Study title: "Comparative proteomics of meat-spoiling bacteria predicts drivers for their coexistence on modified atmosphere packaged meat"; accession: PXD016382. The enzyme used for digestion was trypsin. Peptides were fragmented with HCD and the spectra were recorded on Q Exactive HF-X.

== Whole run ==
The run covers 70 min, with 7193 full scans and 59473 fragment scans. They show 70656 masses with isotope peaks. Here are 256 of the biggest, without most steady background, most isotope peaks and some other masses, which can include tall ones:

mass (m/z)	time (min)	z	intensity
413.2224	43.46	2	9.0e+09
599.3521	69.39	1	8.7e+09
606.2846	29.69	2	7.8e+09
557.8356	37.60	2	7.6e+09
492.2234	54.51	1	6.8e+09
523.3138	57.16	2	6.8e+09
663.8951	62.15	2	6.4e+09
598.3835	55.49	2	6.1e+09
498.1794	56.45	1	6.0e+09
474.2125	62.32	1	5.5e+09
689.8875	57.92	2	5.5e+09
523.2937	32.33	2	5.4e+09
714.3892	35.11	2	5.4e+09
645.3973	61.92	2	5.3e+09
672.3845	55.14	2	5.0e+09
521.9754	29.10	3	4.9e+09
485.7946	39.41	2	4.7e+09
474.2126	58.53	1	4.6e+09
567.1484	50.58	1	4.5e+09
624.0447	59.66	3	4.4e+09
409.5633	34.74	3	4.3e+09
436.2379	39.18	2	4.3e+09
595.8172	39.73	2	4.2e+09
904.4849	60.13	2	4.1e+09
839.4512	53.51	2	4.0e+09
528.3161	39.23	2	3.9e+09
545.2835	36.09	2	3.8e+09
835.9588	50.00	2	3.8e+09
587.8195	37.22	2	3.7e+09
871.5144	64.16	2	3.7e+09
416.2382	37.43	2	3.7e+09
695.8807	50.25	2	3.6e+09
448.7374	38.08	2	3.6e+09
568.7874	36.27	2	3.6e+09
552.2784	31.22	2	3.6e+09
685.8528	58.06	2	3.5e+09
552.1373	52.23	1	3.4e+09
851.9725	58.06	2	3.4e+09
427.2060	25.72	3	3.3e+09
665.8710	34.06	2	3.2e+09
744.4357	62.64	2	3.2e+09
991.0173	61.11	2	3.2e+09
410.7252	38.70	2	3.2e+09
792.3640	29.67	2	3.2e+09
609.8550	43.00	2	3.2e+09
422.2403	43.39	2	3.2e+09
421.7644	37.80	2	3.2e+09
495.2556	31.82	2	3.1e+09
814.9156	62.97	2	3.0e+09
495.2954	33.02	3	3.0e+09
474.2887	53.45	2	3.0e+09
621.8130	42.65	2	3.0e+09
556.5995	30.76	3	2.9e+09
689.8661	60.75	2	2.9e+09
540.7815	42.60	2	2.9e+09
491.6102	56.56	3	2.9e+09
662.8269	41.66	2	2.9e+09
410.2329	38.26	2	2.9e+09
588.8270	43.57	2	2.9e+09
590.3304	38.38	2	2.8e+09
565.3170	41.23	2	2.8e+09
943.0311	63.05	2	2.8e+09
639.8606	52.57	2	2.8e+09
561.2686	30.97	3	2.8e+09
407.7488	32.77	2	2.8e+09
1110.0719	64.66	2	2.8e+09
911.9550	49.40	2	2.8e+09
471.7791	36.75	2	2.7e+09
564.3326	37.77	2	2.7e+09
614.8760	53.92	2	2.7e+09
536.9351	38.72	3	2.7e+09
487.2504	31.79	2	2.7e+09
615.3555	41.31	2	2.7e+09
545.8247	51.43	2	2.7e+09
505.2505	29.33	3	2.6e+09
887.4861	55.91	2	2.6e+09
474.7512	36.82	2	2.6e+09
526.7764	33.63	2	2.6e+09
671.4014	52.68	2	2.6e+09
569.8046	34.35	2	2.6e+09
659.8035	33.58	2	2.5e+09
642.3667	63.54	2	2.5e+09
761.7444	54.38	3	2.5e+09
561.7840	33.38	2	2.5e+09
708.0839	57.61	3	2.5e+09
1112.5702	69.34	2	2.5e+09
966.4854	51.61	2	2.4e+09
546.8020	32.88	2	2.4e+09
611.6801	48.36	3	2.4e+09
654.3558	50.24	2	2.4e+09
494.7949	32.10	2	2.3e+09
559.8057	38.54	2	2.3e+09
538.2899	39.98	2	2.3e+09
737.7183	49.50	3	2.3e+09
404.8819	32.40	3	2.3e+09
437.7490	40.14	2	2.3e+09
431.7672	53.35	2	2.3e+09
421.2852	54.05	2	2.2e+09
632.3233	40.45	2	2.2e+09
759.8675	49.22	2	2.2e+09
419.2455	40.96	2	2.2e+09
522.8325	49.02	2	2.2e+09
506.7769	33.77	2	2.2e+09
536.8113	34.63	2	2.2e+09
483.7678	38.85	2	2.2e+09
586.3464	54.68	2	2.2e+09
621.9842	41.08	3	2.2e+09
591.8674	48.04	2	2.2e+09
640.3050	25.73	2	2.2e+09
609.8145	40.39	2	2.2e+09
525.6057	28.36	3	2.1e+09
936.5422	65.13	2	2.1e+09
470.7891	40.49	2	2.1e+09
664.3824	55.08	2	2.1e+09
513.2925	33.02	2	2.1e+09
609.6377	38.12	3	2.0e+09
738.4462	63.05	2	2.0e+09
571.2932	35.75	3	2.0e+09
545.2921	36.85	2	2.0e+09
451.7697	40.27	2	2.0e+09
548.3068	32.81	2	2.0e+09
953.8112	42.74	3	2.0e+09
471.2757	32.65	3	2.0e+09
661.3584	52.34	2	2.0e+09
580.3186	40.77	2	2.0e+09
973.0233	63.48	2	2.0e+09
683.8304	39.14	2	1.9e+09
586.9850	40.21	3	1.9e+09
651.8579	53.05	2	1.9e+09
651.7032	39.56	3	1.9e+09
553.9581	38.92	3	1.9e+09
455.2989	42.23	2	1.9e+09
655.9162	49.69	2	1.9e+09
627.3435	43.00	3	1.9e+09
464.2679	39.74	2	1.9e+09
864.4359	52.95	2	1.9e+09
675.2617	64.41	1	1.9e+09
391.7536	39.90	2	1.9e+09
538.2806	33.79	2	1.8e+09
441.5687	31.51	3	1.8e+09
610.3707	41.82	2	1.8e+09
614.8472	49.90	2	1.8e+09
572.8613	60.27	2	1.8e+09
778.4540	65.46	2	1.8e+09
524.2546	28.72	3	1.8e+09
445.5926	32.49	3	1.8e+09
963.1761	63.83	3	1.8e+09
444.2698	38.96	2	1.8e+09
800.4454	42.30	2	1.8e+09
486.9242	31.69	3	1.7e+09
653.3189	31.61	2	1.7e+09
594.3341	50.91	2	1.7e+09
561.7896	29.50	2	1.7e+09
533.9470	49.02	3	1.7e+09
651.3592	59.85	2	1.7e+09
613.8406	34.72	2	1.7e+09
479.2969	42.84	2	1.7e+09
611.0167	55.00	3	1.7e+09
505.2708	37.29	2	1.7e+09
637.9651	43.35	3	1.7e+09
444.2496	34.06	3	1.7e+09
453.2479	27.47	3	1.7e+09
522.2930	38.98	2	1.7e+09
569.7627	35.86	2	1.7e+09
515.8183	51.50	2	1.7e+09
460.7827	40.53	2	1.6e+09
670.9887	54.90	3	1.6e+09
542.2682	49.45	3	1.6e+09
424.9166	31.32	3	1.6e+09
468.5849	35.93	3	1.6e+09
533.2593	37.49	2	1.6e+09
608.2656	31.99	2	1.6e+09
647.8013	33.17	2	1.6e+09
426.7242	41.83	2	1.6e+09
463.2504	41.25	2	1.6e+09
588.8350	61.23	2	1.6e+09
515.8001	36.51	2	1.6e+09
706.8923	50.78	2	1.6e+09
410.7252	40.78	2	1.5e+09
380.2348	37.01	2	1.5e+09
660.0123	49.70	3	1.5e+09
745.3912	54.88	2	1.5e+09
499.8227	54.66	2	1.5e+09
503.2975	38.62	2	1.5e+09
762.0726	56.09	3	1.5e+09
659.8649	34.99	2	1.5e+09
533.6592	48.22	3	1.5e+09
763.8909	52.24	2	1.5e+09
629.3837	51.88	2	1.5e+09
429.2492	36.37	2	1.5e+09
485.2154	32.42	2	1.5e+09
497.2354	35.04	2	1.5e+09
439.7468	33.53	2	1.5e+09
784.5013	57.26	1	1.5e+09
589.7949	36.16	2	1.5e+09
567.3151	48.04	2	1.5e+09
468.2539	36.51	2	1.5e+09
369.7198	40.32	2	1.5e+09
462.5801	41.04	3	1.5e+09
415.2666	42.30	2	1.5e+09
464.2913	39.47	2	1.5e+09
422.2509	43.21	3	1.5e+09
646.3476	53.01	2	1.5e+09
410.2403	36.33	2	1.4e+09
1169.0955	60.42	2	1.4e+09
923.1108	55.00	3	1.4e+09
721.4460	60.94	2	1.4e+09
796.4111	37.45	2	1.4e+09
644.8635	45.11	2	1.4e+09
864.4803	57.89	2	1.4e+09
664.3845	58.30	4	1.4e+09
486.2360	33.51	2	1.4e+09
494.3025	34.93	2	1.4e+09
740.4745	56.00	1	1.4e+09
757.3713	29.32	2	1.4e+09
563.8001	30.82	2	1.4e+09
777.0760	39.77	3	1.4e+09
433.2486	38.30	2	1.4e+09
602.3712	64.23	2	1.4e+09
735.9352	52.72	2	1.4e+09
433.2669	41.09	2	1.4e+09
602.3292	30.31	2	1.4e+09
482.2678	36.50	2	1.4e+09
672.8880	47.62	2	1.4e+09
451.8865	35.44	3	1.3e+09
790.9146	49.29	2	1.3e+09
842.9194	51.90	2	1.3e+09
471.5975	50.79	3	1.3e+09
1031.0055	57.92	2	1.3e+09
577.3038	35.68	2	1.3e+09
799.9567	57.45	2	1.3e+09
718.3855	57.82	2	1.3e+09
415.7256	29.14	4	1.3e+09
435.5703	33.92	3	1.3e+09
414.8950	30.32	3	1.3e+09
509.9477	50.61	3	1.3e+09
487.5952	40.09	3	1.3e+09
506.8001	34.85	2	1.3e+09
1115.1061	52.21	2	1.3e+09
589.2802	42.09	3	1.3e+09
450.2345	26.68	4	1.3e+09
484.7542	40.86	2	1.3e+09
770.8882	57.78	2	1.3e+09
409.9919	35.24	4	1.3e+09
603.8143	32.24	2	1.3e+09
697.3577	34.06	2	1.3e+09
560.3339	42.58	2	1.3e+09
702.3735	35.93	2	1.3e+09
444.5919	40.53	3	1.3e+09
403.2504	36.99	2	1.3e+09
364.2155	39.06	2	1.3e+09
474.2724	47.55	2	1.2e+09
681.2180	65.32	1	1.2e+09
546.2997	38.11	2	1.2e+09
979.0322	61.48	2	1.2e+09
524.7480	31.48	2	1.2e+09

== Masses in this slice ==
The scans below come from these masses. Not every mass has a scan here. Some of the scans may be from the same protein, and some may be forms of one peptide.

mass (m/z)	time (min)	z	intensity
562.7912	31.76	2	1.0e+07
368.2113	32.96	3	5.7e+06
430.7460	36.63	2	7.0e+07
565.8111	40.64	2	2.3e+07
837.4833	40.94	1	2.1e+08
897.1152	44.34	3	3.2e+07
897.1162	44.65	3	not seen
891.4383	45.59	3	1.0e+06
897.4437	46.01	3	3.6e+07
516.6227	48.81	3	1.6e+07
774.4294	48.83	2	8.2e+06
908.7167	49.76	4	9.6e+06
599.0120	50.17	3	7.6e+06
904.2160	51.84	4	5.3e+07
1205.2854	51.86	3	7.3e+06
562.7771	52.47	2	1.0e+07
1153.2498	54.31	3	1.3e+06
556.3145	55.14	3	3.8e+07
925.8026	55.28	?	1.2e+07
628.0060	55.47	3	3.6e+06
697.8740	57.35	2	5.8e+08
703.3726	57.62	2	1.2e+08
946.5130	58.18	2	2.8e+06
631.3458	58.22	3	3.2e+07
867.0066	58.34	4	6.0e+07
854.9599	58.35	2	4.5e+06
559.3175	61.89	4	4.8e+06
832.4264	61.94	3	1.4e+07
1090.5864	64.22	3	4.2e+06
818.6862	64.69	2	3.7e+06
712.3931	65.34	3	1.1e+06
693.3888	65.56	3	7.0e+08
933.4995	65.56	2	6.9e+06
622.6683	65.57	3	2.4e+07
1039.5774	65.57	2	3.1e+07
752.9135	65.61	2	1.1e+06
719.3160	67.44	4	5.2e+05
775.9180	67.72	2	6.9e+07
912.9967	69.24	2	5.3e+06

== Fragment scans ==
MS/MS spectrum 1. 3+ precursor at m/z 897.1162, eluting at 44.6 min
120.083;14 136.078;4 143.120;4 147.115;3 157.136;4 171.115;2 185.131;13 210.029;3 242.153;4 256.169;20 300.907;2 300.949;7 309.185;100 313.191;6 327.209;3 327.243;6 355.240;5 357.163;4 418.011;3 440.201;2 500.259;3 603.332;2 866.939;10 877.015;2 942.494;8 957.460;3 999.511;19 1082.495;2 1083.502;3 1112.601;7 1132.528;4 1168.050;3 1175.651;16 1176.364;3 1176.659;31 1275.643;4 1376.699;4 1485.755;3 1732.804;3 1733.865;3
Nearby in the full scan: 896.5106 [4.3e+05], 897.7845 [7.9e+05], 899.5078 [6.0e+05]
Putative peptide: IAAVATEDGEPC(cam)VTYIGPNGAGHYVK
Assignment confidence: 0.90
From: 6-phosphogluconate dehydrogenase, decarboxylating (CKN69_12565, A0A2R8A235)
Assignments: imm Y (136.078), y1 (147.115), a2 (157.136), b2 (185.131), int AAV (242.153), b3 (256.169), int AAVA (313.191), a4 (327.243), b4 (355.240), int PC(cam)V (357.163), y10(2+) (500.259), y5 (603.332), y16(2+) (866.939), y9 (942.494), b10 (957.460), y10 (999.511), y11 (1112.601), y21(2+) (1132.528), y22(2+) (1168.050), y12 (1275.643), y13 (1376.699)

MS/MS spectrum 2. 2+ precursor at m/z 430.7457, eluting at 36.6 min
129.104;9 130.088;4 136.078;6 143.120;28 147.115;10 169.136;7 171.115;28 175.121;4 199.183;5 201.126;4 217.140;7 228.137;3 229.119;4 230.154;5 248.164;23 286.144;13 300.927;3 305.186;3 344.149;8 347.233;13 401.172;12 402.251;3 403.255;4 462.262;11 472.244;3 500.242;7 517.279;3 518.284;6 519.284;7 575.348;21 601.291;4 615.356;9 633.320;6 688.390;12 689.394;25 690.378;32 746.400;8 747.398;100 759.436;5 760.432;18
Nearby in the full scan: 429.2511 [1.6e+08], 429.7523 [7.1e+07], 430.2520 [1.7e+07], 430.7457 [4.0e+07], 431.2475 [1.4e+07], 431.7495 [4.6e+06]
Putative peptide: LGDLDVTK
Assignment confidence: 0.99
From: DUF1456 family protein (MX635_12745, A0AAW8RC70)
Assignments: y1-H2O (129.104), y1-NH3 (130.088), a2 (143.120), y1 (147.115), b2 (171.115), int VT (201.126), y2-H2O (230.154), y2 (248.164), b3 (286.144), int DLD (344.149), y3 (347.233), int GDLD (401.172), y4 (462.262), y5 (575.348), y6 (690.378), y7 (747.398)

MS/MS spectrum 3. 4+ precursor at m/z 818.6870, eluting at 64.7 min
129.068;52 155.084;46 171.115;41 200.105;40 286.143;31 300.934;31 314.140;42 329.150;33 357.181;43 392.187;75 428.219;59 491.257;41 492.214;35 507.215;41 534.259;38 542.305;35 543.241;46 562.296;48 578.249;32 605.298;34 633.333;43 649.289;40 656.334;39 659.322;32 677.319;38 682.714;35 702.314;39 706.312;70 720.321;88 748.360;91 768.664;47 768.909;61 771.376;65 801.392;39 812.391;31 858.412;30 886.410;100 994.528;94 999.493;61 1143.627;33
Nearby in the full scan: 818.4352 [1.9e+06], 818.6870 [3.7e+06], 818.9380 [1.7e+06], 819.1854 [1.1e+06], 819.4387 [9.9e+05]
Putative peptide: AGAPTDMTIQALLPHLDKGDILIDGGN(deam)TFFK picked at isotope +1
Assignment confidence: 0.55
Other candidates: another sequence or form (prob. 0.45)
From: 6-phosphogluconate dehydrogenase, decarboxylating (CKN69_12565, A0A2R8A235), if the peptide is right
Assignments: b2 (129.068), b3 (200.105), int GDI (286.143), int PTD (314.140), y4 (542.305), y28(4+) (768.664), y28(4+)+i (768.909), y7 (771.376), b9 (858.412), y8 (886.410), y18(2+) (994.528), y9 (999.493)

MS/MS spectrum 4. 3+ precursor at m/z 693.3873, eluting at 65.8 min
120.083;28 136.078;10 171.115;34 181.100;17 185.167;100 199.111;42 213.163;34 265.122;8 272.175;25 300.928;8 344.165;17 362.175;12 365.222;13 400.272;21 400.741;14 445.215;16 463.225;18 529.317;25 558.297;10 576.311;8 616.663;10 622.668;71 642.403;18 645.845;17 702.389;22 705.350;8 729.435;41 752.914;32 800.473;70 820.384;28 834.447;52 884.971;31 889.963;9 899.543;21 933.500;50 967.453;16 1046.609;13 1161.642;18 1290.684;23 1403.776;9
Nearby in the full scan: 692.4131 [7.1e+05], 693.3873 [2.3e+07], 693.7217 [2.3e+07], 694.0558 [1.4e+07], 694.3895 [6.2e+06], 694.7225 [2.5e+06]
Putative peptide: LVPTYTIEDFVASLEKPR
Assignment confidence: 0.99
From: 6-phosphogluconate dehydrogenase, decarboxylating (CKN69_12565, A0A2R8A235)
Assignments: imm F (120.083), imm Y (136.078), int VA (171.115), int PT-H2O (181.100), a2 (185.167), int PT (199.111), b2 (213.163), int TY (265.122), y2 (272.175), int PTY-H2O (344.165), int PTY (362.175), y6(2+) (365.222), y3 (400.272), y7(2+) (400.741), int PTYT (463.225), y4 (529.317), int PTYTI (576.311), y16(3+) (622.668), y5 (642.403), y11(2+) (645.845), y12(2+) (702.389), int PTYTIE (705.350), y6 (729.435), y13(2+) (752.914), y7 (800.473), y14(2+) (834.447), y15(2+) (884.971), y8 (899.543), y16(2+) (933.500), y9 (1046.609), y10 (1161.642), y11 (1290.684), y12 (1403.776)

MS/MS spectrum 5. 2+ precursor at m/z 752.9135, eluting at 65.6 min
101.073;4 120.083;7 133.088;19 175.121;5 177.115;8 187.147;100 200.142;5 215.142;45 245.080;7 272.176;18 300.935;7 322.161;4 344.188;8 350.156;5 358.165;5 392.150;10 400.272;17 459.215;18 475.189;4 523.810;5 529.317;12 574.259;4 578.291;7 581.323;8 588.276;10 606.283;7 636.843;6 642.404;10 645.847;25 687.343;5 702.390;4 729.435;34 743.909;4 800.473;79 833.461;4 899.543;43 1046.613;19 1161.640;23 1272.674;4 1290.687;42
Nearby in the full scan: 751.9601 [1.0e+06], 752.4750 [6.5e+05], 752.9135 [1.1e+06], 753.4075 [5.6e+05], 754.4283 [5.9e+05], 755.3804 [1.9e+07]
Against scan 4, this peptide measures about 573.33 Da lighter. The peaks in common include scan 4's y6, y7, y8, y9, y10, y11, y11(2+) and y12(2+).
Putative peptide: TIEDFVASLEKPR
Assignment confidence: 0.99
From: 6-phosphogluconate dehydrogenase, decarboxylating (CKN69_12565, A0A2R8A235)
Assignments: imm F (120.083), y1 (175.121), a2 (187.147), b2 (215.142), int ED (245.080), y2 (272.176), b3 (344.188), int IED (358.165), int EDF (392.150), y3 (400.272), b4 (459.215), y9(2+) (523.810), y4 (529.317), a5 (578.291), y10(2+) (581.323), b5-H2O (588.276), b5 (606.283), y11-H2O(2+) (636.843), y5 (642.404), y11(2+) (645.847), b6-H2O (687.343), y12(2+) (702.390), y6 (729.435), p-H2O(2+) (743.909), y7 (800.473), y8 (899.543), y9 (1046.613), y10 (1161.640), y11-H2O (1272.674), y11 (1290.687)

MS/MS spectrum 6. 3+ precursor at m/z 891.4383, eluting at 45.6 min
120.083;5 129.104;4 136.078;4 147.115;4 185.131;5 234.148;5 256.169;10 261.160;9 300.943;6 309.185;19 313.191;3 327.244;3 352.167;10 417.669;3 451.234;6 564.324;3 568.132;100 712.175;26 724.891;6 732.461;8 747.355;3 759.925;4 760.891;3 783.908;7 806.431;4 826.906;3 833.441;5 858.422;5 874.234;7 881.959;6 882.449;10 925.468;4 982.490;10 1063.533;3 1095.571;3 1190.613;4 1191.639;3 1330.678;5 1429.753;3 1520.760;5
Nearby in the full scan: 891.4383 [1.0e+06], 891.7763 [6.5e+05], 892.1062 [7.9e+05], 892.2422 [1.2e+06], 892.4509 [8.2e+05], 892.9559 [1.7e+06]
Putative peptide: IAAVATEDGEPC(cam)VTYIGPN(-nh3)GAGHYVK
Assignment confidence: 0.35
Other candidates: another sequence or form (prob. 0.65)
From: 6-phosphogluconate dehydrogenase, decarboxylating (CKN69_12565, A0A2R8A235), if the peptide is right
Assignments: y1-H2O (129.104), imm Y (136.078), y1 (147.115), b2 (185.131), b3 (256.169), y16(2+) (858.422), y9 (925.468), y10 (982.490), y11 (1095.571)

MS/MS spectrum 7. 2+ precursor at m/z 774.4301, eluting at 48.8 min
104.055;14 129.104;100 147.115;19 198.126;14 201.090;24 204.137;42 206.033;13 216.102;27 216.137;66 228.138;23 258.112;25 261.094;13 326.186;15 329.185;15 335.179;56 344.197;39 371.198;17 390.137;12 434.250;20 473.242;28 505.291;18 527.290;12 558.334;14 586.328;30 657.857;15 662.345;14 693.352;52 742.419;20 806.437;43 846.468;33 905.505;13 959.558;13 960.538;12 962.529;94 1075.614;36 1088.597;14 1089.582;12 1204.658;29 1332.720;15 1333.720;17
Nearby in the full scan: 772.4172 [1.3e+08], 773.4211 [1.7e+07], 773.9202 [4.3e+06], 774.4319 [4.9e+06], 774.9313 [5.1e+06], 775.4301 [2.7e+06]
Putative peptide: SKQEIGVIGMAVMGK
Assignment confidence: 0.99
From: 6-phosphogluconate dehydrogenase, decarboxylating (CKN69_12565, A0A2R8A235)
Assignments: imm M (104.055), y1-H2O (129.104), y1 (147.115), b2-H2O (198.126), y2 (204.137), b2 (216.137), int QE (258.112), b3-H2O (326.186), y3 (335.179), b3 (344.197), int QEI (371.198), y4 (434.250), b4 (473.242), y5 (505.291), a5 (558.334), b5 (586.328), y13-H2O(2+) (657.857), y7 (693.352), b7 (742.419), y8 (806.437), y9 (905.505), y10 (962.529), y11 (1075.614), y12 (1204.658), y13 (1332.720), y13+i (1333.720)

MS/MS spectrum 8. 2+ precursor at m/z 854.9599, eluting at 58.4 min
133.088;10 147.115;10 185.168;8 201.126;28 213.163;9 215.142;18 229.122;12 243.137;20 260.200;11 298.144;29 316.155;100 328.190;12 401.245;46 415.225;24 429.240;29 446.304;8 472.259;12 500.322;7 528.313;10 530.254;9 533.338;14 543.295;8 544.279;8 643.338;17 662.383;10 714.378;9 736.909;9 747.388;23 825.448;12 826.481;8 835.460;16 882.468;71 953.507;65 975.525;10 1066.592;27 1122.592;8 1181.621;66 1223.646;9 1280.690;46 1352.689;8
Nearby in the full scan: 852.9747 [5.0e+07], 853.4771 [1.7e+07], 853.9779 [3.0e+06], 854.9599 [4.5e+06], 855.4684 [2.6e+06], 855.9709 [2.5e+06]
Putative peptide: ELIETFNIGFAPAER picked at isotope +2
Assignment confidence: 0.45
Other candidates: another sequence or form (prob. 0.55)
From: DNA primase (dnaG, A0A7Z8G463), if the peptide is right
Assignments: a2 (215.142), b2 (243.137), y4 (472.259), y5 (543.295), y7 (747.388)

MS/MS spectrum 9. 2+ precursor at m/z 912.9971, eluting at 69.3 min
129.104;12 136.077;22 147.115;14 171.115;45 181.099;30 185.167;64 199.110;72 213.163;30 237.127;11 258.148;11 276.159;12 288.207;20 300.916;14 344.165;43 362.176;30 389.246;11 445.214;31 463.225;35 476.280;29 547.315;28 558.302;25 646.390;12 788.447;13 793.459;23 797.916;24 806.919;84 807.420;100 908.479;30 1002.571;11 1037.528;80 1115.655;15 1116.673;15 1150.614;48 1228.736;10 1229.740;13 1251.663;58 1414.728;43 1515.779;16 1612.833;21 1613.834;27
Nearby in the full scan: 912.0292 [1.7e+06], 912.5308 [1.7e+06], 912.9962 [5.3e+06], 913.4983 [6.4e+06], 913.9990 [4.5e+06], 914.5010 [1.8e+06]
Relative to scan 4, the neutral mass is about 253.16 Da lighter. Shared peaks include that scan's b2. Moved by the same mass: scan 4's y3 to 147.115 (y1 here), y4 to 276.159 (y2 here), y5 to 389.246 (y3 here), y6 to 476.280 (y4 here), y7 to 547.315 (y5 here).
Putative peptide: LVPTYTIEDFVASLEK
Assignment confidence: 0.99
From: 6-phosphogluconate dehydrogenase, decarboxylating (CKN69_12565, A0A2R8A235)
Assignments: y1-H2O (129.104), imm Y (136.077), y1 (147.115), int VA (171.115), int PT-H2O (181.099), a2 (185.167), int PT (199.110), b2 (213.163), y2-H2O (258.148), y2 (276.159), int PTY-H2O (344.165), int PTY (362.176), y3 (389.246), int PTYT (463.225), y4 (476.280), y5 (547.315), y6 (646.390), y7 (793.459), y14-H2O(2+) (797.916), y14(2+) (806.919), y14(2+)+i (807.420), y8 (908.479), y9 (1037.528), y10 (1150.614), y11 (1251.663), y12 (1414.728), y13 (1515.779), y14 (1612.833), y14+i (1613.834)

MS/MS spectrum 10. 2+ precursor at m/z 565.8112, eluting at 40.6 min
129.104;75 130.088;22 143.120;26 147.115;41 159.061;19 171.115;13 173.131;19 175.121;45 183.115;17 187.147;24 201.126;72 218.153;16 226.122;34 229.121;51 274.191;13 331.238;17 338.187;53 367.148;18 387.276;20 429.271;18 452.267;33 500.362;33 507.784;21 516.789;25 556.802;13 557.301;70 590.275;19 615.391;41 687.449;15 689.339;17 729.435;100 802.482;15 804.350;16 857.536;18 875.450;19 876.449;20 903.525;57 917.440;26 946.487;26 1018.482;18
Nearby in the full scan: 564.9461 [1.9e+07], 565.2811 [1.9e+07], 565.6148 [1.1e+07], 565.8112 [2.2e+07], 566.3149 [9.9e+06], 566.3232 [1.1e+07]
Putative peptide: (fo)-MNKNDILVR
Assignment confidence: 0.90
From: DUF1456 family protein (MX635_12745, A0AAW8RC70)
Assignments: y1 (175.121), y2 (274.191), y3 (387.276), y7(2+) (429.271), y4 (500.362), p-H2O(2+) (556.802), p-NH3(2+) (557.301), y5 (615.391), y6 (729.435), y7 (857.536)

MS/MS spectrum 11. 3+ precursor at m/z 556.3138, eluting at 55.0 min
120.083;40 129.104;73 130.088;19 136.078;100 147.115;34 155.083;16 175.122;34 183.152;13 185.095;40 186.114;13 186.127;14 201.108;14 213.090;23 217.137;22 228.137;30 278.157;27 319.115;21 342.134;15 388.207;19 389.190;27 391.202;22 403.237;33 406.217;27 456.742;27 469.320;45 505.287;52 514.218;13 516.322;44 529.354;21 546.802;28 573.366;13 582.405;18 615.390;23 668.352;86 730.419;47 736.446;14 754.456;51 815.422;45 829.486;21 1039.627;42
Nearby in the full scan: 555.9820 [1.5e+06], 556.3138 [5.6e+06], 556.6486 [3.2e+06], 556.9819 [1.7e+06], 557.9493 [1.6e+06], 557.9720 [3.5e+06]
Putative peptide: DPETGKPIVDVILDR
Assignment confidence: 0.99
From: 6-phosphogluconate dehydrogenase, decarboxylating (CKN69_12565, A0A2R8A235)
Assignments: y1 (175.122), a2 (185.095), b2 (213.090), b3 (342.134), y3 (403.237), y4 (516.322), y5 (615.390), y6 (730.419), y7 (829.486), y9 (1039.627)
Likely also present: KLNILDGPFYVQMK (3+, m/z 555.97): y1 (147.115), y2 (278.157), y3 (406.217), b4 (469.320), y4 (505.287), b5 (582.405), y5 (668.352), b7 (754.456), y6 (815.422)

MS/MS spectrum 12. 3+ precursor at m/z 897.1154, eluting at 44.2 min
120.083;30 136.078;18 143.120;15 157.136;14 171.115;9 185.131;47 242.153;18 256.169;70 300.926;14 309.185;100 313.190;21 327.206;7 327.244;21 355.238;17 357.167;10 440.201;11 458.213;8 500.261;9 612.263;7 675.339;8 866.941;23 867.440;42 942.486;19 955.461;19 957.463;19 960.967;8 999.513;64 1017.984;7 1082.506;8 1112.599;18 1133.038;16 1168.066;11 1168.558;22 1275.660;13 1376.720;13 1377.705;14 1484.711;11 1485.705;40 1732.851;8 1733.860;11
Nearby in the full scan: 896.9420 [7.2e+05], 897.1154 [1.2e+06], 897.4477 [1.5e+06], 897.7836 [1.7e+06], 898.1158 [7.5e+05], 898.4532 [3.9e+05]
The same precursor as scan 1 and at about the same time. Recurring here: scan 1's b10, y9, y10, y10(2+), y11, y12, y13 and y16(2+).
Putative peptide: IAAVATEDGEPC(cam)VTYIGPNGAGHYVK
Assignment confidence: 0.90
From: 6-phosphogluconate dehydrogenase, decarboxylating (CKN69_12565, A0A2R8A235)
Assignments: imm Y (136.078), int AV-CO (143.120), a2 (157.136), int AV (171.115), b2 (185.131), int AAV (242.153), b3 (256.169), int AAVA (313.190), a4 (327.244), b4 (355.238), int PC(cam)V (357.167), int PC(cam)VT (458.213), y10(2+) (500.261), y16(2+) (866.941), y16(2+)+i (867.440), y9 (942.486), b10 (957.463), y10 (999.513), y11 (1112.599), y12 (1275.660), y13 (1376.720)

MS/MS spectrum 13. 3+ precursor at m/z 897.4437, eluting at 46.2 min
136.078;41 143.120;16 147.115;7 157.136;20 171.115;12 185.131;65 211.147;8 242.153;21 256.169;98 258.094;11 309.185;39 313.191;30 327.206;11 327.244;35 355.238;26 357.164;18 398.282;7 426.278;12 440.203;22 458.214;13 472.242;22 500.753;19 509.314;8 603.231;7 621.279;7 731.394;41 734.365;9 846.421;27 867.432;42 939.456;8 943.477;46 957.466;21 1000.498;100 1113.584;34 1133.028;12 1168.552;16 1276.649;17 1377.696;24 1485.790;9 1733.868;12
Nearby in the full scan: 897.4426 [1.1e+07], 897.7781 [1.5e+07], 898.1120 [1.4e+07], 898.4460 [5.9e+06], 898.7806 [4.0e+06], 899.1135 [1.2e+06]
Against scan 1, this peptide measures about 0.98 Da heavier. The peaks in common include that scan's b2, b3, b4, b10 and y1. Moved by the same mass, divided by the ion's charge: that scan's y9 to 943.477, y10 to 1000.498, y10(2+) to 500.753, y11 to 1113.584, y12 to 1276.649.
Putative peptide: IAAVATEDGEPC(cam)VTYIGPN(deam)GAGHYVK
Assignment confidence: 0.98
From: 6-phosphogluconate dehydrogenase, decarboxylating (CKN69_12565, A0A2R8A235)
Assignments: imm Y (136.078), int AV-CO (143.120), y1 (147.115), a2 (157.136), int AV (171.115), b2 (185.131), int AAV (242.153), b3 (256.169), int PC(cam) (258.094), int AAVA (313.191), a4 (327.244), b4 (355.238), int PC(cam)V (357.164), a5 (398.282), b5 (426.278), int PC(cam)VT (458.214), y9(2+) (472.242), y10(2+) (500.753), b6-H2O (509.314), int PC(cam)VTY (621.279), y7 (731.394), int PC(cam)VTYI (734.365), y8 (846.421), y16(2+) (867.432), b10-H2O (939.456), y9 (943.477), b10 (957.466), y10 (1000.498), y11 (1113.584), y21(2+) (1133.028), y22(2+) (1168.552), y12 (1276.649), y13 (1377.696), y16 (1733.868)

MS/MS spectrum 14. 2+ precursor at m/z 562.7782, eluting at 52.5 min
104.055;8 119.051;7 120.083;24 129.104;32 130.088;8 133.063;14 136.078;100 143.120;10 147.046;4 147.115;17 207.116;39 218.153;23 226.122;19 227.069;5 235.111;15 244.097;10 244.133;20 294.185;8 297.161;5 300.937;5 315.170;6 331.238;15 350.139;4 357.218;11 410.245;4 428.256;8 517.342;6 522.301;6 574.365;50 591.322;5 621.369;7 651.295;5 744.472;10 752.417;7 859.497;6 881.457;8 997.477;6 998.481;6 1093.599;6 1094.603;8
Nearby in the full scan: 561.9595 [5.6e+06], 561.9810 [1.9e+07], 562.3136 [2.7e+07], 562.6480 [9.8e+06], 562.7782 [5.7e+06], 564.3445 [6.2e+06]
Putative peptide: DQEMVDIFK
Assignment confidence: 0.99
From: DUF1456 family protein (MX635_12745, A0AAW8RC70)
Assignments: imm M (104.055), imm F (120.083), y1-H2O (129.104), y1-NH3 (130.088), y1 (147.115), b2-NH3 (227.069), b2 (244.097), y2 (294.185), y4 (522.301), y5 (621.369), y6 (752.417), y7 (881.457)
Likely also present: YADKISFDGLGSVIAK (3+, m/z 561.98): y2 (218.153), b2 (235.111), y3 (331.238), b3 (350.139), y5 (517.342), y6 (574.365), b5 (591.322), y8 (744.472), y9 (859.497), b9 (997.477), y11 (1093.599)

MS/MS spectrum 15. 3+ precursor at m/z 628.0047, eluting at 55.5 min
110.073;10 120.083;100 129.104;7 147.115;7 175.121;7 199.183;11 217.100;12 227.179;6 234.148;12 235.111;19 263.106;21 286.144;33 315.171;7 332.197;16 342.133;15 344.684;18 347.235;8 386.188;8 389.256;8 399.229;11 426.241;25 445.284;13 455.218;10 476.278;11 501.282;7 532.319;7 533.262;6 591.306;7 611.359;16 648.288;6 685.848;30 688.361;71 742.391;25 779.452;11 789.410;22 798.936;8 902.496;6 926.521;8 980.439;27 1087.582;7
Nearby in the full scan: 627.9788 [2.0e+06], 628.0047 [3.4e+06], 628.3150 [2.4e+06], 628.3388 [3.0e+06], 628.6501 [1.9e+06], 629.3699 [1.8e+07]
Putative peptide: GDILIDGGNTFFKDTIR
Assignment confidence: 0.90
From: 6-phosphogluconate dehydrogenase, decarboxylating (CKN69_12565, A0A2R8A235)
Assignments: imm F (120.083), y1 (175.121), b3 (286.144), y3 (389.256), b4 (399.229), y10-NH3(2+) (591.306), y12(2+) (685.848), y13(2+) (742.391), y6 (779.452), y14(2+) (798.936), y7 (926.521)

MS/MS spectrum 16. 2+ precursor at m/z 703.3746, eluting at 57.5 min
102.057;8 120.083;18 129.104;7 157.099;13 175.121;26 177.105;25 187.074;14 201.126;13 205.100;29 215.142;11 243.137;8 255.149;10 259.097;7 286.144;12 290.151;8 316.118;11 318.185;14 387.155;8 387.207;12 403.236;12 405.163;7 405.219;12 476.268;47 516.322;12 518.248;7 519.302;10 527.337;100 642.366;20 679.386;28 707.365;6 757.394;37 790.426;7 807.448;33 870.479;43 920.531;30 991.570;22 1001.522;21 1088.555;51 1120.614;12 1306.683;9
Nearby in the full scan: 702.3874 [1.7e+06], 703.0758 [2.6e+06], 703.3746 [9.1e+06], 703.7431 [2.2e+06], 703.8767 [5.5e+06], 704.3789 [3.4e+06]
Putative peptide: VGEEALQYLLDR
Assignment confidence: 0.90
From: DNA primase (dnaG, A0A7Z8G463)
Assignments: imm E (102.057), a2 (129.104), b2 (157.099), y1 (175.121), b3 (286.144), y2 (290.151), int GEE (316.118), int GEEA (387.155), y3 (403.236), y4 (516.322), y5 (679.386), y6-NH3 (790.426), y6 (807.448), y7 (920.531), y8 (991.570), y9 (1120.614), y11 (1306.683)
Likely also present: GFISMLDDPAAIR (2+, m/z 703.36): b2 (205.100), b3 (318.185), b4 (405.219), y5 (527.337), y6 (642.366), y7 (757.394), y8 (870.479), y9 (1001.522), y10 (1088.555)

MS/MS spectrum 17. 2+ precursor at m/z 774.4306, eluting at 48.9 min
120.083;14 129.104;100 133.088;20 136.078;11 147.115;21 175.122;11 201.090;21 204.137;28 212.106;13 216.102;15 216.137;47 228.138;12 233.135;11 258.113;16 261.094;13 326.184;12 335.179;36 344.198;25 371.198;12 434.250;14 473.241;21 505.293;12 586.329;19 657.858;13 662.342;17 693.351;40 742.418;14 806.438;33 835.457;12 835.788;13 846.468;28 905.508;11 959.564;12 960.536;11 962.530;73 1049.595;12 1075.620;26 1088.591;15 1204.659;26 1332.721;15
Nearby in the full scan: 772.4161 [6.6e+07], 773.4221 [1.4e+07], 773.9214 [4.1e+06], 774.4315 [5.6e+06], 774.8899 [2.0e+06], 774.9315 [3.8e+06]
The same precursor as scan 7 and at about the same time. The peaks in common include scan 7's y5, y7, y8, y9, y10, y11, y12 and y13.
Putative peptide: SKQEIGVIGMAVMGK
Assignment confidence: 0.99
From: 6-phosphogluconate dehydrogenase, decarboxylating (CKN69_12565, A0A2R8A235)
Assignments: y1-H2O (129.104), y1 (147.115), y2 (204.137), b2 (216.137), int QE (258.113), b3-H2O (326.184), y3 (335.179), b3 (344.198), int QEI (371.198), y4 (434.250), b4 (473.241), y5 (505.293), b5 (586.329), y13-H2O(2+) (657.858), y7 (693.351), b7 (742.418), y8 (806.438), y9 (905.508), y10 (962.530), y11 (1075.620), y12 (1204.659), y13 (1332.721)

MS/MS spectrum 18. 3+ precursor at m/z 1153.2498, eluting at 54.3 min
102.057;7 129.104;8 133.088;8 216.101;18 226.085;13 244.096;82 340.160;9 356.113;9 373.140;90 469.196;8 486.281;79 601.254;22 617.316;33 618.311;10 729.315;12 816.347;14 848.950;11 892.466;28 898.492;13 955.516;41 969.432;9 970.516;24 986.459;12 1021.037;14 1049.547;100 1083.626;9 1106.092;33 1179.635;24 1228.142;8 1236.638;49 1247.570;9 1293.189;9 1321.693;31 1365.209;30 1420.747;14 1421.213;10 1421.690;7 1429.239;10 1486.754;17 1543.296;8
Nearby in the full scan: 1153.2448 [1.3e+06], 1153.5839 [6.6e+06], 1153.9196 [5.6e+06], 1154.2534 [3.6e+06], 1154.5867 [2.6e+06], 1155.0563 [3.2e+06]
Putative peptide: NEELDQSGINFIGTGVSGGEEGALKGPAIMPGGQK
Assignment confidence: 0.99
From: 6-phosphogluconate dehydrogenase, decarboxylating (CKN69_12565, A0A2R8A235)
Assignments: imm E (102.057), y1-H2O (129.104), a2 (216.101), b2-H2O (226.085), b2 (244.096), b3-NH3 (356.113), b3 (373.140), b4-NH3 (469.196), b5 (601.254), y6 (617.316), b6 (729.315), b7 (816.347), y18(2+) (848.950), y19(2+) (892.466), y9 (898.492), y10 (955.516), b9-NH3 (969.432), y21(2+) (970.516), b9 (986.459), y22(2+) (1021.037), y23(2+) (1049.547), y24(2+) (1106.092), y25(2+) (1179.635), y26-NH3(2+) (1228.142), y26(2+) (1236.638), b11 (1247.570), y27(2+) (1293.189), y28(2+) (1321.693), y29(2+) (1365.209), y30-NH3(2+) (1420.747), b29(2+) (1421.213), y30(2+) (1429.239), y31(2+) (1486.754), y32(2+) (1543.296)

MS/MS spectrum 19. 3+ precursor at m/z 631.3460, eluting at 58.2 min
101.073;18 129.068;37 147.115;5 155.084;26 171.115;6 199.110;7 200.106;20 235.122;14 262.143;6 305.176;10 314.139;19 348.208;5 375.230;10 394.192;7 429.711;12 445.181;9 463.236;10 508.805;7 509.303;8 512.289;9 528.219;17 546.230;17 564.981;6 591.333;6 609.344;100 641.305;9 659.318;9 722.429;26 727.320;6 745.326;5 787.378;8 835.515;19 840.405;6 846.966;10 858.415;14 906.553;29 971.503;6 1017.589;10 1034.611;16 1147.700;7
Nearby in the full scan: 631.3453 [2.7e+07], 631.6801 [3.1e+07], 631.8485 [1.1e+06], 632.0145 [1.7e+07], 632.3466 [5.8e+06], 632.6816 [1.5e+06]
Putative peptide: AGAPTDMTIQALLPHLDK
Assignment confidence: 0.99
From: 6-phosphogluconate dehydrogenase, decarboxylating (CKN69_12565, A0A2R8A235)
Assignments: a2 (101.073), b2 (129.068), y1 (147.115), int PT-CO (171.115), int PT (199.110), b3 (200.106), int PH (235.122), y2 (262.143), y5(2+) (305.176), int PTD (314.139), int LPH (348.208), y3 (375.230), int PTDM (445.181), int PHLD (463.236), y9-H2O(2+) (508.805), y9-H2O(2+)+i (509.303), y4 (512.289), int PTDMT (546.230), y15(3+) (564.981), y5-H2O (591.333), y5 (609.344), int PTDMTI (659.318), y6 (722.429), b8-H2O (727.320), b8 (745.326), y7 (835.515), b9-H2O (840.405), y15(2+) (846.966), b9 (858.415), y8 (906.553), y9-NH3 (1017.589), y9 (1034.611), y10 (1147.700)

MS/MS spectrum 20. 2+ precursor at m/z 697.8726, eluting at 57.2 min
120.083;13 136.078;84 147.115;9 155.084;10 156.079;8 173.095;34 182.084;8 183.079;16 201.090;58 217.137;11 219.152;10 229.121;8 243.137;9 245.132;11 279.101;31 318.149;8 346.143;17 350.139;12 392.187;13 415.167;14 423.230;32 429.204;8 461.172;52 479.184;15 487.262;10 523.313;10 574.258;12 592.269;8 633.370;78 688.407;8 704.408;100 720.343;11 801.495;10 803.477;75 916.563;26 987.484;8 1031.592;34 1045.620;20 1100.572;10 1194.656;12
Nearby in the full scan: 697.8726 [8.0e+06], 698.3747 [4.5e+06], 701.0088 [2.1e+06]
Putative peptide: EAYDLVAPIFEK
Assignment confidence: 0.99
From: 6-phosphogluconate dehydrogenase, decarboxylating (CKN69_12565, A0A2R8A235)
Assignments: imm F (120.083), imm Y (136.078), y1 (147.115), a2 (173.095), b2-H2O (183.079), b2 (201.090), int DL (229.121), int YD (279.101), b3-H2O (346.143), int AYD (350.139), int YDL (392.187), y3 (423.230), b4-H2O (461.172), b4 (479.184), int PIFE (487.262), b5-H2O (574.258), b5 (592.269), y5 (633.370), y6 (704.408), y7 (803.477), y8 (916.563), y9 (1031.592), y10 (1194.656)

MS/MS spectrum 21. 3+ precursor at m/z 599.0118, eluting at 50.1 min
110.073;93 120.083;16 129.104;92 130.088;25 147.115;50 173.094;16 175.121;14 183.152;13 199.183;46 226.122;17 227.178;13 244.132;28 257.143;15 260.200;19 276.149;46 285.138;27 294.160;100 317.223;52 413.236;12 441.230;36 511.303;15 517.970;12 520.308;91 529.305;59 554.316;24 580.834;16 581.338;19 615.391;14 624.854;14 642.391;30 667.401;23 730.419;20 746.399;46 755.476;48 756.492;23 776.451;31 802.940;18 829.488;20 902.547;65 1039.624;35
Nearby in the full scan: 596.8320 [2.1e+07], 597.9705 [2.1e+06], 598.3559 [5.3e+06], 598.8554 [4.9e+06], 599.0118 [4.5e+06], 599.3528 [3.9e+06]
Relative to scan 11, this peptide measures about 128.09 Da heavier. Shared peaks include scan 11's y1, y5, y6, y7 and y9.
Putative peptide: KDPETGKPIVDVILDR
Assignment confidence: 0.90
From: 6-phosphogluconate dehydrogenase, decarboxylating (CKN69_12565, A0A2R8A235)
Assignments: y1 (175.121), b2-H2O (226.122), b2 (244.132), y14(3+) (517.970), y5 (615.391), y6 (730.419), y14(2+) (776.451), y7 (829.488), y9 (1039.624)

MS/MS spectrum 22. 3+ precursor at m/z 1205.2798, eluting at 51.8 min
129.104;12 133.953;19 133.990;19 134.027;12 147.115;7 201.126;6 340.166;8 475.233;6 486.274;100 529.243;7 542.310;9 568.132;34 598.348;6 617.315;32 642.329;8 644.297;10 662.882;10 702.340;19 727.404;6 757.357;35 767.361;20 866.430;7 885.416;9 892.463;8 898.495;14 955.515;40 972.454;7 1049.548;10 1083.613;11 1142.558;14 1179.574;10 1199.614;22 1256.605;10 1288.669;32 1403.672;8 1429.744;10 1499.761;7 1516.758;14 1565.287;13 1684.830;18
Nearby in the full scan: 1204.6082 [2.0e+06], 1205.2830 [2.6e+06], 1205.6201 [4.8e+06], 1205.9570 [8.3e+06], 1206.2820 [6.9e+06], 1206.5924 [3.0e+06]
Compared with scan 18, the neutral mass is about 156.09 Da heavier. Recurring here: that scan's y6, y9, y10, y19(2+) and y23(2+). Shifted by that mass: scan 18's b3 to 529.243 (b4 here), b5 to 757.357 (b6 here), b6 to 885.416 (b7 here), b7 to 972.454 (b8 here), b9 to 1142.558 (b10 here).
Putative peptide: RNEELDQSGINFIGTGVSGGEEGALKGPAIMPGGQK
Assignment confidence: 0.90
From: 6-phosphogluconate dehydrogenase, decarboxylating (CKN69_12565, A0A2R8A235)
Assignments: y1-H2O (129.104), y1 (147.115), int PGGQ (340.166), y5 (486.274), b4 (529.243), y11(2+) (542.310), y6 (617.315), b5 (642.329), y14(2+) (662.882), b12(2+) (702.340), y15(2+) (727.404), b6 (757.357), b16(2+) (866.430), b7 (885.416), y19(2+) (892.463), y9 (898.495), y10 (955.515), b8 (972.454), y23(2+) (1049.548), y11 (1083.613), b10 (1142.558), p-NH3(3+) (1199.614), b11 (1256.605), b12 (1403.672), b13 (1516.758)

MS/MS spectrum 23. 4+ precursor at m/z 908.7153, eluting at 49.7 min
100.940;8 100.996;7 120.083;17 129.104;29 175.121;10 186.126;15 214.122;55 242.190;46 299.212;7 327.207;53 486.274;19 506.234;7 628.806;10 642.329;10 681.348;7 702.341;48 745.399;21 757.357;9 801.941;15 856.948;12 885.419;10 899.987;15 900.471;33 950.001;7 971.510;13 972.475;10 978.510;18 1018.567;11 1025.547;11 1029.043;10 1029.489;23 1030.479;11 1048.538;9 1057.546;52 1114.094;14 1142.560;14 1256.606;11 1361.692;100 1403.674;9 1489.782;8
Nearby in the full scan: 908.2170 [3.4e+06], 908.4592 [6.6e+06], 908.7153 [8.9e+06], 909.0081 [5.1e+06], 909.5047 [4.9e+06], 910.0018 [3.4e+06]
Putative peptide: RNEELDQSGINFIGTGVSGGEEGALKGPAIM(ox)PGGQK picked at isotope +2
Assignment confidence: 0.85
Other candidates: another sequence or form (prob. 0.15)
From: 6-phosphogluconate dehydrogenase, decarboxylating (CKN69_12565, A0A2R8A235)
Assignments: imm F (120.083), y1-H2O (129.104), int LKG (299.212), y5 (486.274), b9-H2O(2+) (506.234), b11(2+) (628.806), b5 (642.329), b12(2+) (702.341), b6 (757.357), y18(2+) (856.948), b7 (885.419), y19(2+) (900.471), y20(2+) (950.001), y10 (971.510), y21(2+) (978.510), y23-CH4SO(2+) (1025.547), y22(2+) (1029.043), y23-H2O(2+) (1048.538), y23(2+) (1057.546), y24(2+) (1114.094), b10 (1142.560), b11 (1256.606), b12 (1403.674)

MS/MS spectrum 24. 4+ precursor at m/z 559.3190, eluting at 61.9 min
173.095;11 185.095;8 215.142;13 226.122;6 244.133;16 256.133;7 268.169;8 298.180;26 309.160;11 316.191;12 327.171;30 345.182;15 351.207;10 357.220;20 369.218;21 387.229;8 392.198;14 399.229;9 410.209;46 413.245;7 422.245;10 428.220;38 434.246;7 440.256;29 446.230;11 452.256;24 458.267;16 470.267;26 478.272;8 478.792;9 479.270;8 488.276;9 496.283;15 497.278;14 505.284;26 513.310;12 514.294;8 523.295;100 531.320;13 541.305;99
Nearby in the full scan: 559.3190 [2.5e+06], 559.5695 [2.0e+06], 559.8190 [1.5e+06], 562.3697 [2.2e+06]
Putative peptide: LVPTYTIEDFVASLEKPRR
Assignment confidence: 0.60
Other candidates: another sequence or form (prob. 0.40)
From: 6-phosphogluconate dehydrogenase, decarboxylating (CKN69_12565, A0A2R8A235), if the peptide is right
Assignments: y8-NH3(2+) (470.267), y8(2+) (478.792)

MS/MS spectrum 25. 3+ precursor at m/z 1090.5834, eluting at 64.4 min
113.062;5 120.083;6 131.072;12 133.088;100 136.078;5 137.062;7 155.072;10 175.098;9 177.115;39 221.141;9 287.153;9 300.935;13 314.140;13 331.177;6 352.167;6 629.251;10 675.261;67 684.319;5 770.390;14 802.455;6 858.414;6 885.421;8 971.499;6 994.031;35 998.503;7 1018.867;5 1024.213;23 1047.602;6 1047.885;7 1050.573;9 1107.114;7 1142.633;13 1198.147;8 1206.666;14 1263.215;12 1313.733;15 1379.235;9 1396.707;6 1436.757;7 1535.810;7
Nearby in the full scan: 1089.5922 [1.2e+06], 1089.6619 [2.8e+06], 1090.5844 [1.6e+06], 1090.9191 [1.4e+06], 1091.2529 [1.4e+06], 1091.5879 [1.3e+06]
Against scan 19, the neutral mass is about 1377.71 Da heavier. Recurring here: that scan's b9. Moved by the same mass, divided by the ion's charge: that scan's y5(2+) to 994.031 (y18(2+) here), y15(2+) to 1535.810 (y28(2+) here), y15(3+) to 1024.213 (y28(3+) here).
Putative peptide: AGAPTDMTIQALLPHLDKGDILIDGGNTFFK
Assignment confidence: 0.90
From: 6-phosphogluconate dehydrogenase, decarboxylating (CKN69_12565, A0A2R8A235)
Assignments: imm F (120.083), int PTD (314.140), y7 (770.390), b9 (858.414), y8 (885.421), y18(2+) (994.031), y9 (998.503), y28(3+) (1024.213), y19(2+) (1050.573), y20(2+) (1107.114), y21(2+) (1142.633), y22-NH3(2+) (1198.147), y22(2+) (1206.666), y23(2+) (1263.215), y24(2+) (1313.733), y25(2+) (1379.235), y26(2+) (1436.757), y28(2+) (1535.810)

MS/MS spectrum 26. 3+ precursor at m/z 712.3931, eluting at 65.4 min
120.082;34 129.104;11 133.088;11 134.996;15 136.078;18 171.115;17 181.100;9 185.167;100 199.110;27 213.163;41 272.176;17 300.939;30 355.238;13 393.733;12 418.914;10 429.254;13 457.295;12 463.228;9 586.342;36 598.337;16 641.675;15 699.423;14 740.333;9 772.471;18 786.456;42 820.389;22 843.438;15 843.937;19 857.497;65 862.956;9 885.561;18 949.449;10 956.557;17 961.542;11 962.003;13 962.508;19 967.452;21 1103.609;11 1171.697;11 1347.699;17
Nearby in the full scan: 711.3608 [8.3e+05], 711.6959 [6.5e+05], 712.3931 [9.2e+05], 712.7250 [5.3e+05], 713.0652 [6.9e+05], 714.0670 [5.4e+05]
Relative to scan 4, this peptide measures about 57.02 Da heavier. Shared peaks include that scan's b2 and y2. Shifted by that mass, divided by the ion's charge: that scan's y3 to 457.295, y4 to 586.342, y5 to 699.423, y6 to 786.456, y6(2+) to 393.733.
Putative peptide: LVPTYTIEDFVASLEK(cam)PR
Assignment confidence: 0.90
From: 6-phosphogluconate dehydrogenase, decarboxylating (CKN69_12565, A0A2R8A235)
Assignments: imm F (120.082), imm Y (136.078), int VA (171.115), int PT-H2O (181.100), a2 (185.167), int PT (199.110), b2 (213.163), y2 (272.176), y6(2+) (393.733), y7(2+) (429.254), y3 (457.295), int PTYT (463.228), y4 (586.342), y16(3+) (641.675), y5 (699.423), y6 (786.456), y7 (857.497), y14(2+) (862.956), y8 (956.557), y16(2+) (962.003), y16(2+)+i (962.508), y11 (1347.699)

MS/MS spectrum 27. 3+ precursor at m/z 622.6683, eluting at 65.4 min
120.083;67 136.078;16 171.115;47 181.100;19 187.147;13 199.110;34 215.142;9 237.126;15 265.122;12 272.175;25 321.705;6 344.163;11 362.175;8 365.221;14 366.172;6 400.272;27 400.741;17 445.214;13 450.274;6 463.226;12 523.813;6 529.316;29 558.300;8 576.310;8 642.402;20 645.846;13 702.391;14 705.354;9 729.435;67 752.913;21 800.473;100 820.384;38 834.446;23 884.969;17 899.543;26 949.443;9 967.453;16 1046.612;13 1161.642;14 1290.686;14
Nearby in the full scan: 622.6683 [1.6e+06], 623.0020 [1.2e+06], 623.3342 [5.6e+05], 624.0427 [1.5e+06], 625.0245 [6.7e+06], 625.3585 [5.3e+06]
Relative to scan 4, this peptide measures about 212.16 Da lighter. The two peak together, so the shorter may have broken off the longer in the ion source. Recurring here: that scan's y9, y10, y11, y11(2+), y12(2+), y13(2+), y14(2+) and y15(2+).
Putative peptide: PTYTIEDFVASLEKPR
Assignment confidence: 0.99
From: 6-phosphogluconate dehydrogenase, decarboxylating (CKN69_12565, A0A2R8A235)
Assignments: imm F (120.083), imm Y (136.078), a2 (171.115), b2-H2O (181.100), int TI-CO (187.147), b2 (199.110), int TI (215.142), int TY-CO (237.126), int TY (265.122), y2 (272.175), y5(2+) (321.705), b3-H2O (344.163), b3 (362.175), y6(2+) (365.221), int TYT (366.172), y3 (400.272), y7(2+) (400.741), b4-H2O (445.214), y8(2+) (450.274), b4 (463.226), y9(2+) (523.813), y4 (529.316), b5-H2O (558.300), b5 (576.310), y5 (642.402), y11(2+) (645.846), y12(2+) (702.391), b6 (705.354), y6 (729.435), y13(2+) (752.913), y7 (800.473), b7 (820.384), y14(2+) (834.446), y15(2+) (884.969), y8 (899.543), b8-H2O (949.443), b8 (967.453), y9 (1046.612), y10 (1161.642), y11 (1290.686)

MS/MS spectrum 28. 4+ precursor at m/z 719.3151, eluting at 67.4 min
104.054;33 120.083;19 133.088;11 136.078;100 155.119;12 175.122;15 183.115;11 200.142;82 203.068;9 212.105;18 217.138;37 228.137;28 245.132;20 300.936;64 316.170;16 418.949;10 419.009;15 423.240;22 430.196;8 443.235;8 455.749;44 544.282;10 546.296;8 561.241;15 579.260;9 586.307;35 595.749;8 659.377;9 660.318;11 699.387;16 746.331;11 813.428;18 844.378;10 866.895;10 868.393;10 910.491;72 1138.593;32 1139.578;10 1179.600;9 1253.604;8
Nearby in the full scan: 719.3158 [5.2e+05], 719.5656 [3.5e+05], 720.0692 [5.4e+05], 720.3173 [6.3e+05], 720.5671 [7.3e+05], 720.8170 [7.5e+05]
Putative peptide: none found

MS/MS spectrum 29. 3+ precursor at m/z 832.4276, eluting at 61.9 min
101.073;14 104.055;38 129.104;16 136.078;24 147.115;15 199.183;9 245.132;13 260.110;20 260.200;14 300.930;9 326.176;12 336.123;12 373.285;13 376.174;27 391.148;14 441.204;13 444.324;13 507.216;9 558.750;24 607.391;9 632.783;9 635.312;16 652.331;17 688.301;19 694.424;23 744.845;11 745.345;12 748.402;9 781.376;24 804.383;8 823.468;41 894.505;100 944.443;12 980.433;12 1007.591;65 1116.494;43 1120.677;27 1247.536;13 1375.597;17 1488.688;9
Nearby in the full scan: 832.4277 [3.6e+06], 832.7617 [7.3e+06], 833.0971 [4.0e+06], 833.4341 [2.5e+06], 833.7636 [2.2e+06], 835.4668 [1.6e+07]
Putative peptide: MVHNGIEYGDMQLIAESYALLK
Assignment confidence: 0.99
From: 6-phosphogluconate dehydrogenase, decarboxylating (CKN69_12565, A0A2R8A235)
Assignments: imm Q (101.073), imm M (104.055), y1-H2O (129.104), imm Y (136.078), y1 (147.115), int MQ (260.110), y2 (260.200), int YGD (336.123), y3 (373.285), y4 (444.324), b10(2+) (558.750), y5 (607.391), b6-NH3 (635.312), b6 (652.331), b12(2+) (688.301), y6 (694.424), b13(2+) (744.845), b13(2+)+i (745.345), b7 (781.376), y7 (823.468), y8 (894.505), b8 (944.443), y9 (1007.591), b10 (1116.494), y10 (1120.677), b11 (1247.536), b12 (1375.597), b13 (1488.688)

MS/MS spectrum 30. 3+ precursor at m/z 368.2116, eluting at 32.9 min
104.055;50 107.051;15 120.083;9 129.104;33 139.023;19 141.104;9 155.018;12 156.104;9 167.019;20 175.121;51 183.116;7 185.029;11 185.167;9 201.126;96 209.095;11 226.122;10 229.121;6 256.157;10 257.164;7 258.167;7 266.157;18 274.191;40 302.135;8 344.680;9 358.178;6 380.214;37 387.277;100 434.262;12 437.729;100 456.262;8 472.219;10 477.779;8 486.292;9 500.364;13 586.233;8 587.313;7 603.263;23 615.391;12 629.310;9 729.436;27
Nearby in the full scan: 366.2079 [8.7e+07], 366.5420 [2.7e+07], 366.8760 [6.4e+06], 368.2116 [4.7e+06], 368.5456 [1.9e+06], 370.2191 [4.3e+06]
Against scan 10, the neutral mass is about 27.99 Da lighter. Shared peaks include that scan's y1, y2, y3, y4, y5 and y6.
Putative peptide: MNKNDILVR
Assignment confidence: 0.99
From: DUF1456 family protein (MX635_12745, A0AAW8RC70)
Assignments: imm M (104.055), y1 (175.121), int DI-CO (201.126), int DI (229.121), y2-NH3 (257.164), y2 (274.191), b5(2+) (302.135), int KND (358.178), y3 (387.277), int NKND (472.219), y8-NH3(2+) (477.779), y8(2+) (486.292), y4 (500.364), b5-NH3 (586.233), b5 (603.263), y5 (615.391), y6 (729.436)

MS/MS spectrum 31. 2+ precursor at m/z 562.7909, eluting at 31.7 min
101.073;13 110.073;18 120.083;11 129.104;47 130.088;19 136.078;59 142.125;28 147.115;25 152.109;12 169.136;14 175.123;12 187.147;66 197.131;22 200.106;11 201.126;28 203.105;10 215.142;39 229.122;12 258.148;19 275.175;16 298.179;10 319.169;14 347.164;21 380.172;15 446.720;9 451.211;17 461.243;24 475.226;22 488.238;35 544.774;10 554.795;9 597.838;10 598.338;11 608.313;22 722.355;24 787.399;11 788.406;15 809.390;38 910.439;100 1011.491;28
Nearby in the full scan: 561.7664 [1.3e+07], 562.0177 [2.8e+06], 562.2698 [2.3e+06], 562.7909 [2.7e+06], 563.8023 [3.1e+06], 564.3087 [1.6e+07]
Putative peptide: LTTSNFGEQK
Assignment confidence: 0.99
From: DNA primase (dnaG, A0A7Z8G463)
Assignments: imm Q (101.073), imm F (120.083), y1-H2O (129.104), y1-NH3 (130.088), y1 (147.115), a2 (187.147), b2-H2O (197.131), int TT (203.105), b2 (215.142), y2-NH3 (258.148), y2 (275.175), b3-H2O (298.179), y8-H2O(2+) (446.720), y4 (461.243), y5 (608.313), y6 (722.355), y7 (809.390), y8 (910.439), y9 (1011.491)

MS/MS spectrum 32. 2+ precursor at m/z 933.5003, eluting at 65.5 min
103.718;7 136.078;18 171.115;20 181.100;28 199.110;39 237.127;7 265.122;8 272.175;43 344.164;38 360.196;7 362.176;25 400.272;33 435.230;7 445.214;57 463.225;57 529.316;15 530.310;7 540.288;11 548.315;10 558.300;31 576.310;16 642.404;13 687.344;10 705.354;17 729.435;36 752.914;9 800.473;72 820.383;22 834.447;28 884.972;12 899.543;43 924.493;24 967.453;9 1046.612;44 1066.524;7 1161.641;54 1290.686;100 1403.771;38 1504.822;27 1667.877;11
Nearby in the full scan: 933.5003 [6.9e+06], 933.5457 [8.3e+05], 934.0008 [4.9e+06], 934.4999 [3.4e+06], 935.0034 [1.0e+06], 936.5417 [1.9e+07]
The same neutral mass as scan 27, at another charge and at about the same time. The peaks in common include that scan's y7, y8, y9, y10, y11, y13(2+), y14(2+) and y15(2+).
Putative peptide: PTYTIEDFVASLEKPR
Assignment confidence: 0.99
From: 6-phosphogluconate dehydrogenase, decarboxylating (CKN69_12565, A0A2R8A235)
Assignments: imm Y (136.078), a2 (171.115), b2-H2O (181.100), b2 (199.110), int TY-CO (237.127), int TY (265.122), y2 (272.175), b3-H2O (344.164), b3 (362.176), y3 (400.272), a4 (435.230), b4-H2O (445.214), b4 (463.225), y4 (529.316), a5 (548.315), b5-H2O (558.300), b5 (576.310), y5 (642.404), b6-H2O (687.344), b6 (705.354), y6 (729.435), y13(2+) (752.914), y7 (800.473), b7 (820.383), y14(2+) (834.447), y15(2+) (884.972), y8 (899.543), p-H2O(2+) (924.493), b8 (967.453), y9 (1046.612), b9 (1066.524), y10 (1161.641), y11 (1290.686), y12 (1403.771), y13 (1504.822), y14 (1667.877)

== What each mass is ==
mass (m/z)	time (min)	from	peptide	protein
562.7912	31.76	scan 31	LTTSNFGEQK	dnaG
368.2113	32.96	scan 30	MNKNDILVR	DUF1456 family protein (A0AAW8RC70)
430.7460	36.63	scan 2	LGDLDVTK	DUF1456 family protein (A0AAW8RC70)
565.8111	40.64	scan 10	(fo)-MNKNDILVR	DUF1456 family protein (A0AAW8RC70)
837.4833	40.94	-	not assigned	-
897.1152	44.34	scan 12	IAAVATEDGEPC(cam)VTYIGPNGAGHYVK	6-phosphogluconate dehydrogenase, decarboxylating (A0A2R8A235)
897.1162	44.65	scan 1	IAAVATEDGEPC(cam)VTYIGPNGAGHYVK	6-phosphogluconate dehydrogenase, decarboxylating (A0A2R8A235)
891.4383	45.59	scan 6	IAAVATEDGEPC(cam)VTYIGPN(-nh3)GAGHYVK (only a guess)	6-phosphogluconate dehydrogenase, decarboxylating (A0A2R8A235), if the peptide is right
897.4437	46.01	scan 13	IAAVATEDGEPC(cam)VTYIGPN(deam)GAGHYVK	6-phosphogluconate dehydrogenase, decarboxylating (A0A2R8A235)
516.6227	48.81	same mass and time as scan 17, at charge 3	SKQEIGVIGMAVMGK	6-phosphogluconate dehydrogenase, decarboxylating (A0A2R8A235)
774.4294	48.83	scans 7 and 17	SKQEIGVIGMAVMGK	6-phosphogluconate dehydrogenase, decarboxylating (A0A2R8A235)
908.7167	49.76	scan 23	RNEELDQSGINFIGTGVSGGEEGALKGPAIM(ox)PGGQK picked at isotope +2	6-phosphogluconate dehydrogenase, decarboxylating (A0A2R8A235)
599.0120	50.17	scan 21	KDPETGKPIVDVILDR	6-phosphogluconate dehydrogenase, decarboxylating (A0A2R8A235)
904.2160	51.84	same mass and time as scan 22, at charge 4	RNEELDQSGINFIGTGVSGGEEGALKGPAIMPGGQK	6-phosphogluconate dehydrogenase, decarboxylating (A0A2R8A235)
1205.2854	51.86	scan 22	RNEELDQSGINFIGTGVSGGEEGALKGPAIMPGGQK	6-phosphogluconate dehydrogenase, decarboxylating (A0A2R8A235)
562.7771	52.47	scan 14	DQEMVDIFK	DUF1456 family protein (A0AAW8RC70)
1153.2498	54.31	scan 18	NEELDQSGINFIGTGVSGGEEGALKGPAIMPGGQK	6-phosphogluconate dehydrogenase, decarboxylating (A0A2R8A235)
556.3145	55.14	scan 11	DPETGKPIVDVILDR	6-phosphogluconate dehydrogenase, decarboxylating (A0A2R8A235)
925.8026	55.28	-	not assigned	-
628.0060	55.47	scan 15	GDILIDGGNTFFKDTIR	6-phosphogluconate dehydrogenase, decarboxylating (A0A2R8A235)
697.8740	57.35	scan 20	EAYDLVAPIFEK	6-phosphogluconate dehydrogenase, decarboxylating (A0A2R8A235)
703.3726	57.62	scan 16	VGEEALQYLLDR	dnaG
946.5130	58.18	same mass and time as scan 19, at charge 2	AGAPTDMTIQALLPHLDK	6-phosphogluconate dehydrogenase, decarboxylating (A0A2R8A235)
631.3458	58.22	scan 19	AGAPTDMTIQALLPHLDK	6-phosphogluconate dehydrogenase, decarboxylating (A0A2R8A235)
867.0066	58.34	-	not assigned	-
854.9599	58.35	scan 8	ELIETFNIGFAPAER picked at isotope +2 (only a guess)	dnaG, if the peptide is right
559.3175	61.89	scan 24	LVPTYTIEDFVASLEKPRR (uncertain)	6-phosphogluconate dehydrogenase, decarboxylating (A0A2R8A235), if the peptide is right
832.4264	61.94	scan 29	MVHNGIEYGDMQLIAESYALLK	6-phosphogluconate dehydrogenase, decarboxylating (A0A2R8A235)
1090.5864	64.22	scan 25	AGAPTDMTIQALLPHLDKGDILIDGGNTFFK	6-phosphogluconate dehydrogenase, decarboxylating (A0A2R8A235)
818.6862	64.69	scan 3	AGAPTDMTIQALLPHLDKGDILIDGGN(deam)TFFK picked at isotope +1 (uncertain)	6-phosphogluconate dehydrogenase, decarboxylating (A0A2R8A235), if the peptide is right
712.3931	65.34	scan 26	LVPTYTIEDFVASLEK(cam)PR	6-phosphogluconate dehydrogenase, decarboxylating (A0A2R8A235)
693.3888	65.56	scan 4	LVPTYTIEDFVASLEKPR	6-phosphogluconate dehydrogenase, decarboxylating (A0A2R8A235)
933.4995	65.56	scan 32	PTYTIEDFVASLEKPR	6-phosphogluconate dehydrogenase, decarboxylating (A0A2R8A235)
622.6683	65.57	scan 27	PTYTIEDFVASLEKPR	6-phosphogluconate dehydrogenase, decarboxylating (A0A2R8A235)
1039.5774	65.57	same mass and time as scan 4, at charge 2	LVPTYTIEDFVASLEKPR	6-phosphogluconate dehydrogenase, decarboxylating (A0A2R8A235)
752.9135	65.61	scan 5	TIEDFVASLEKPR	6-phosphogluconate dehydrogenase, decarboxylating (A0A2R8A235)
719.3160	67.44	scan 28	not assigned	-
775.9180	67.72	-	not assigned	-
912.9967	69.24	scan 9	LVPTYTIEDFVASLEK	6-phosphogluconate dehydrogenase, decarboxylating (A0A2R8A235)

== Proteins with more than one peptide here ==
- Scans 1, 4, 5, 7, 9, 11, 12, 13, 15, 17, 18, 19, 20, 21, 22, 23, 25, 26, 27, 29 and 32: 15 peptides of 6-phosphogluconate dehydrogenase, decarboxylating (CKN69_12565, A0A2R8A235). These scans cover residues 2-16, 51-68, 76-206 and 243-258 of its 475 residues. Scans 3, 6 and 24 may belong here too.
- Scans 2, 10, 14 and 30: 3 peptides of DUF1456 family protein (MX635_12745, A0AAW8RC70). These scans cover residues 1-9 and 18-34 of its 174 residues.
- Scans 16 and 31: 2 peptides of DNA primase (dnaG, A0A7Z8G463). These scans cover residues 101-110 and 138-149 of its 631 residues. Scan 8 may belong here too.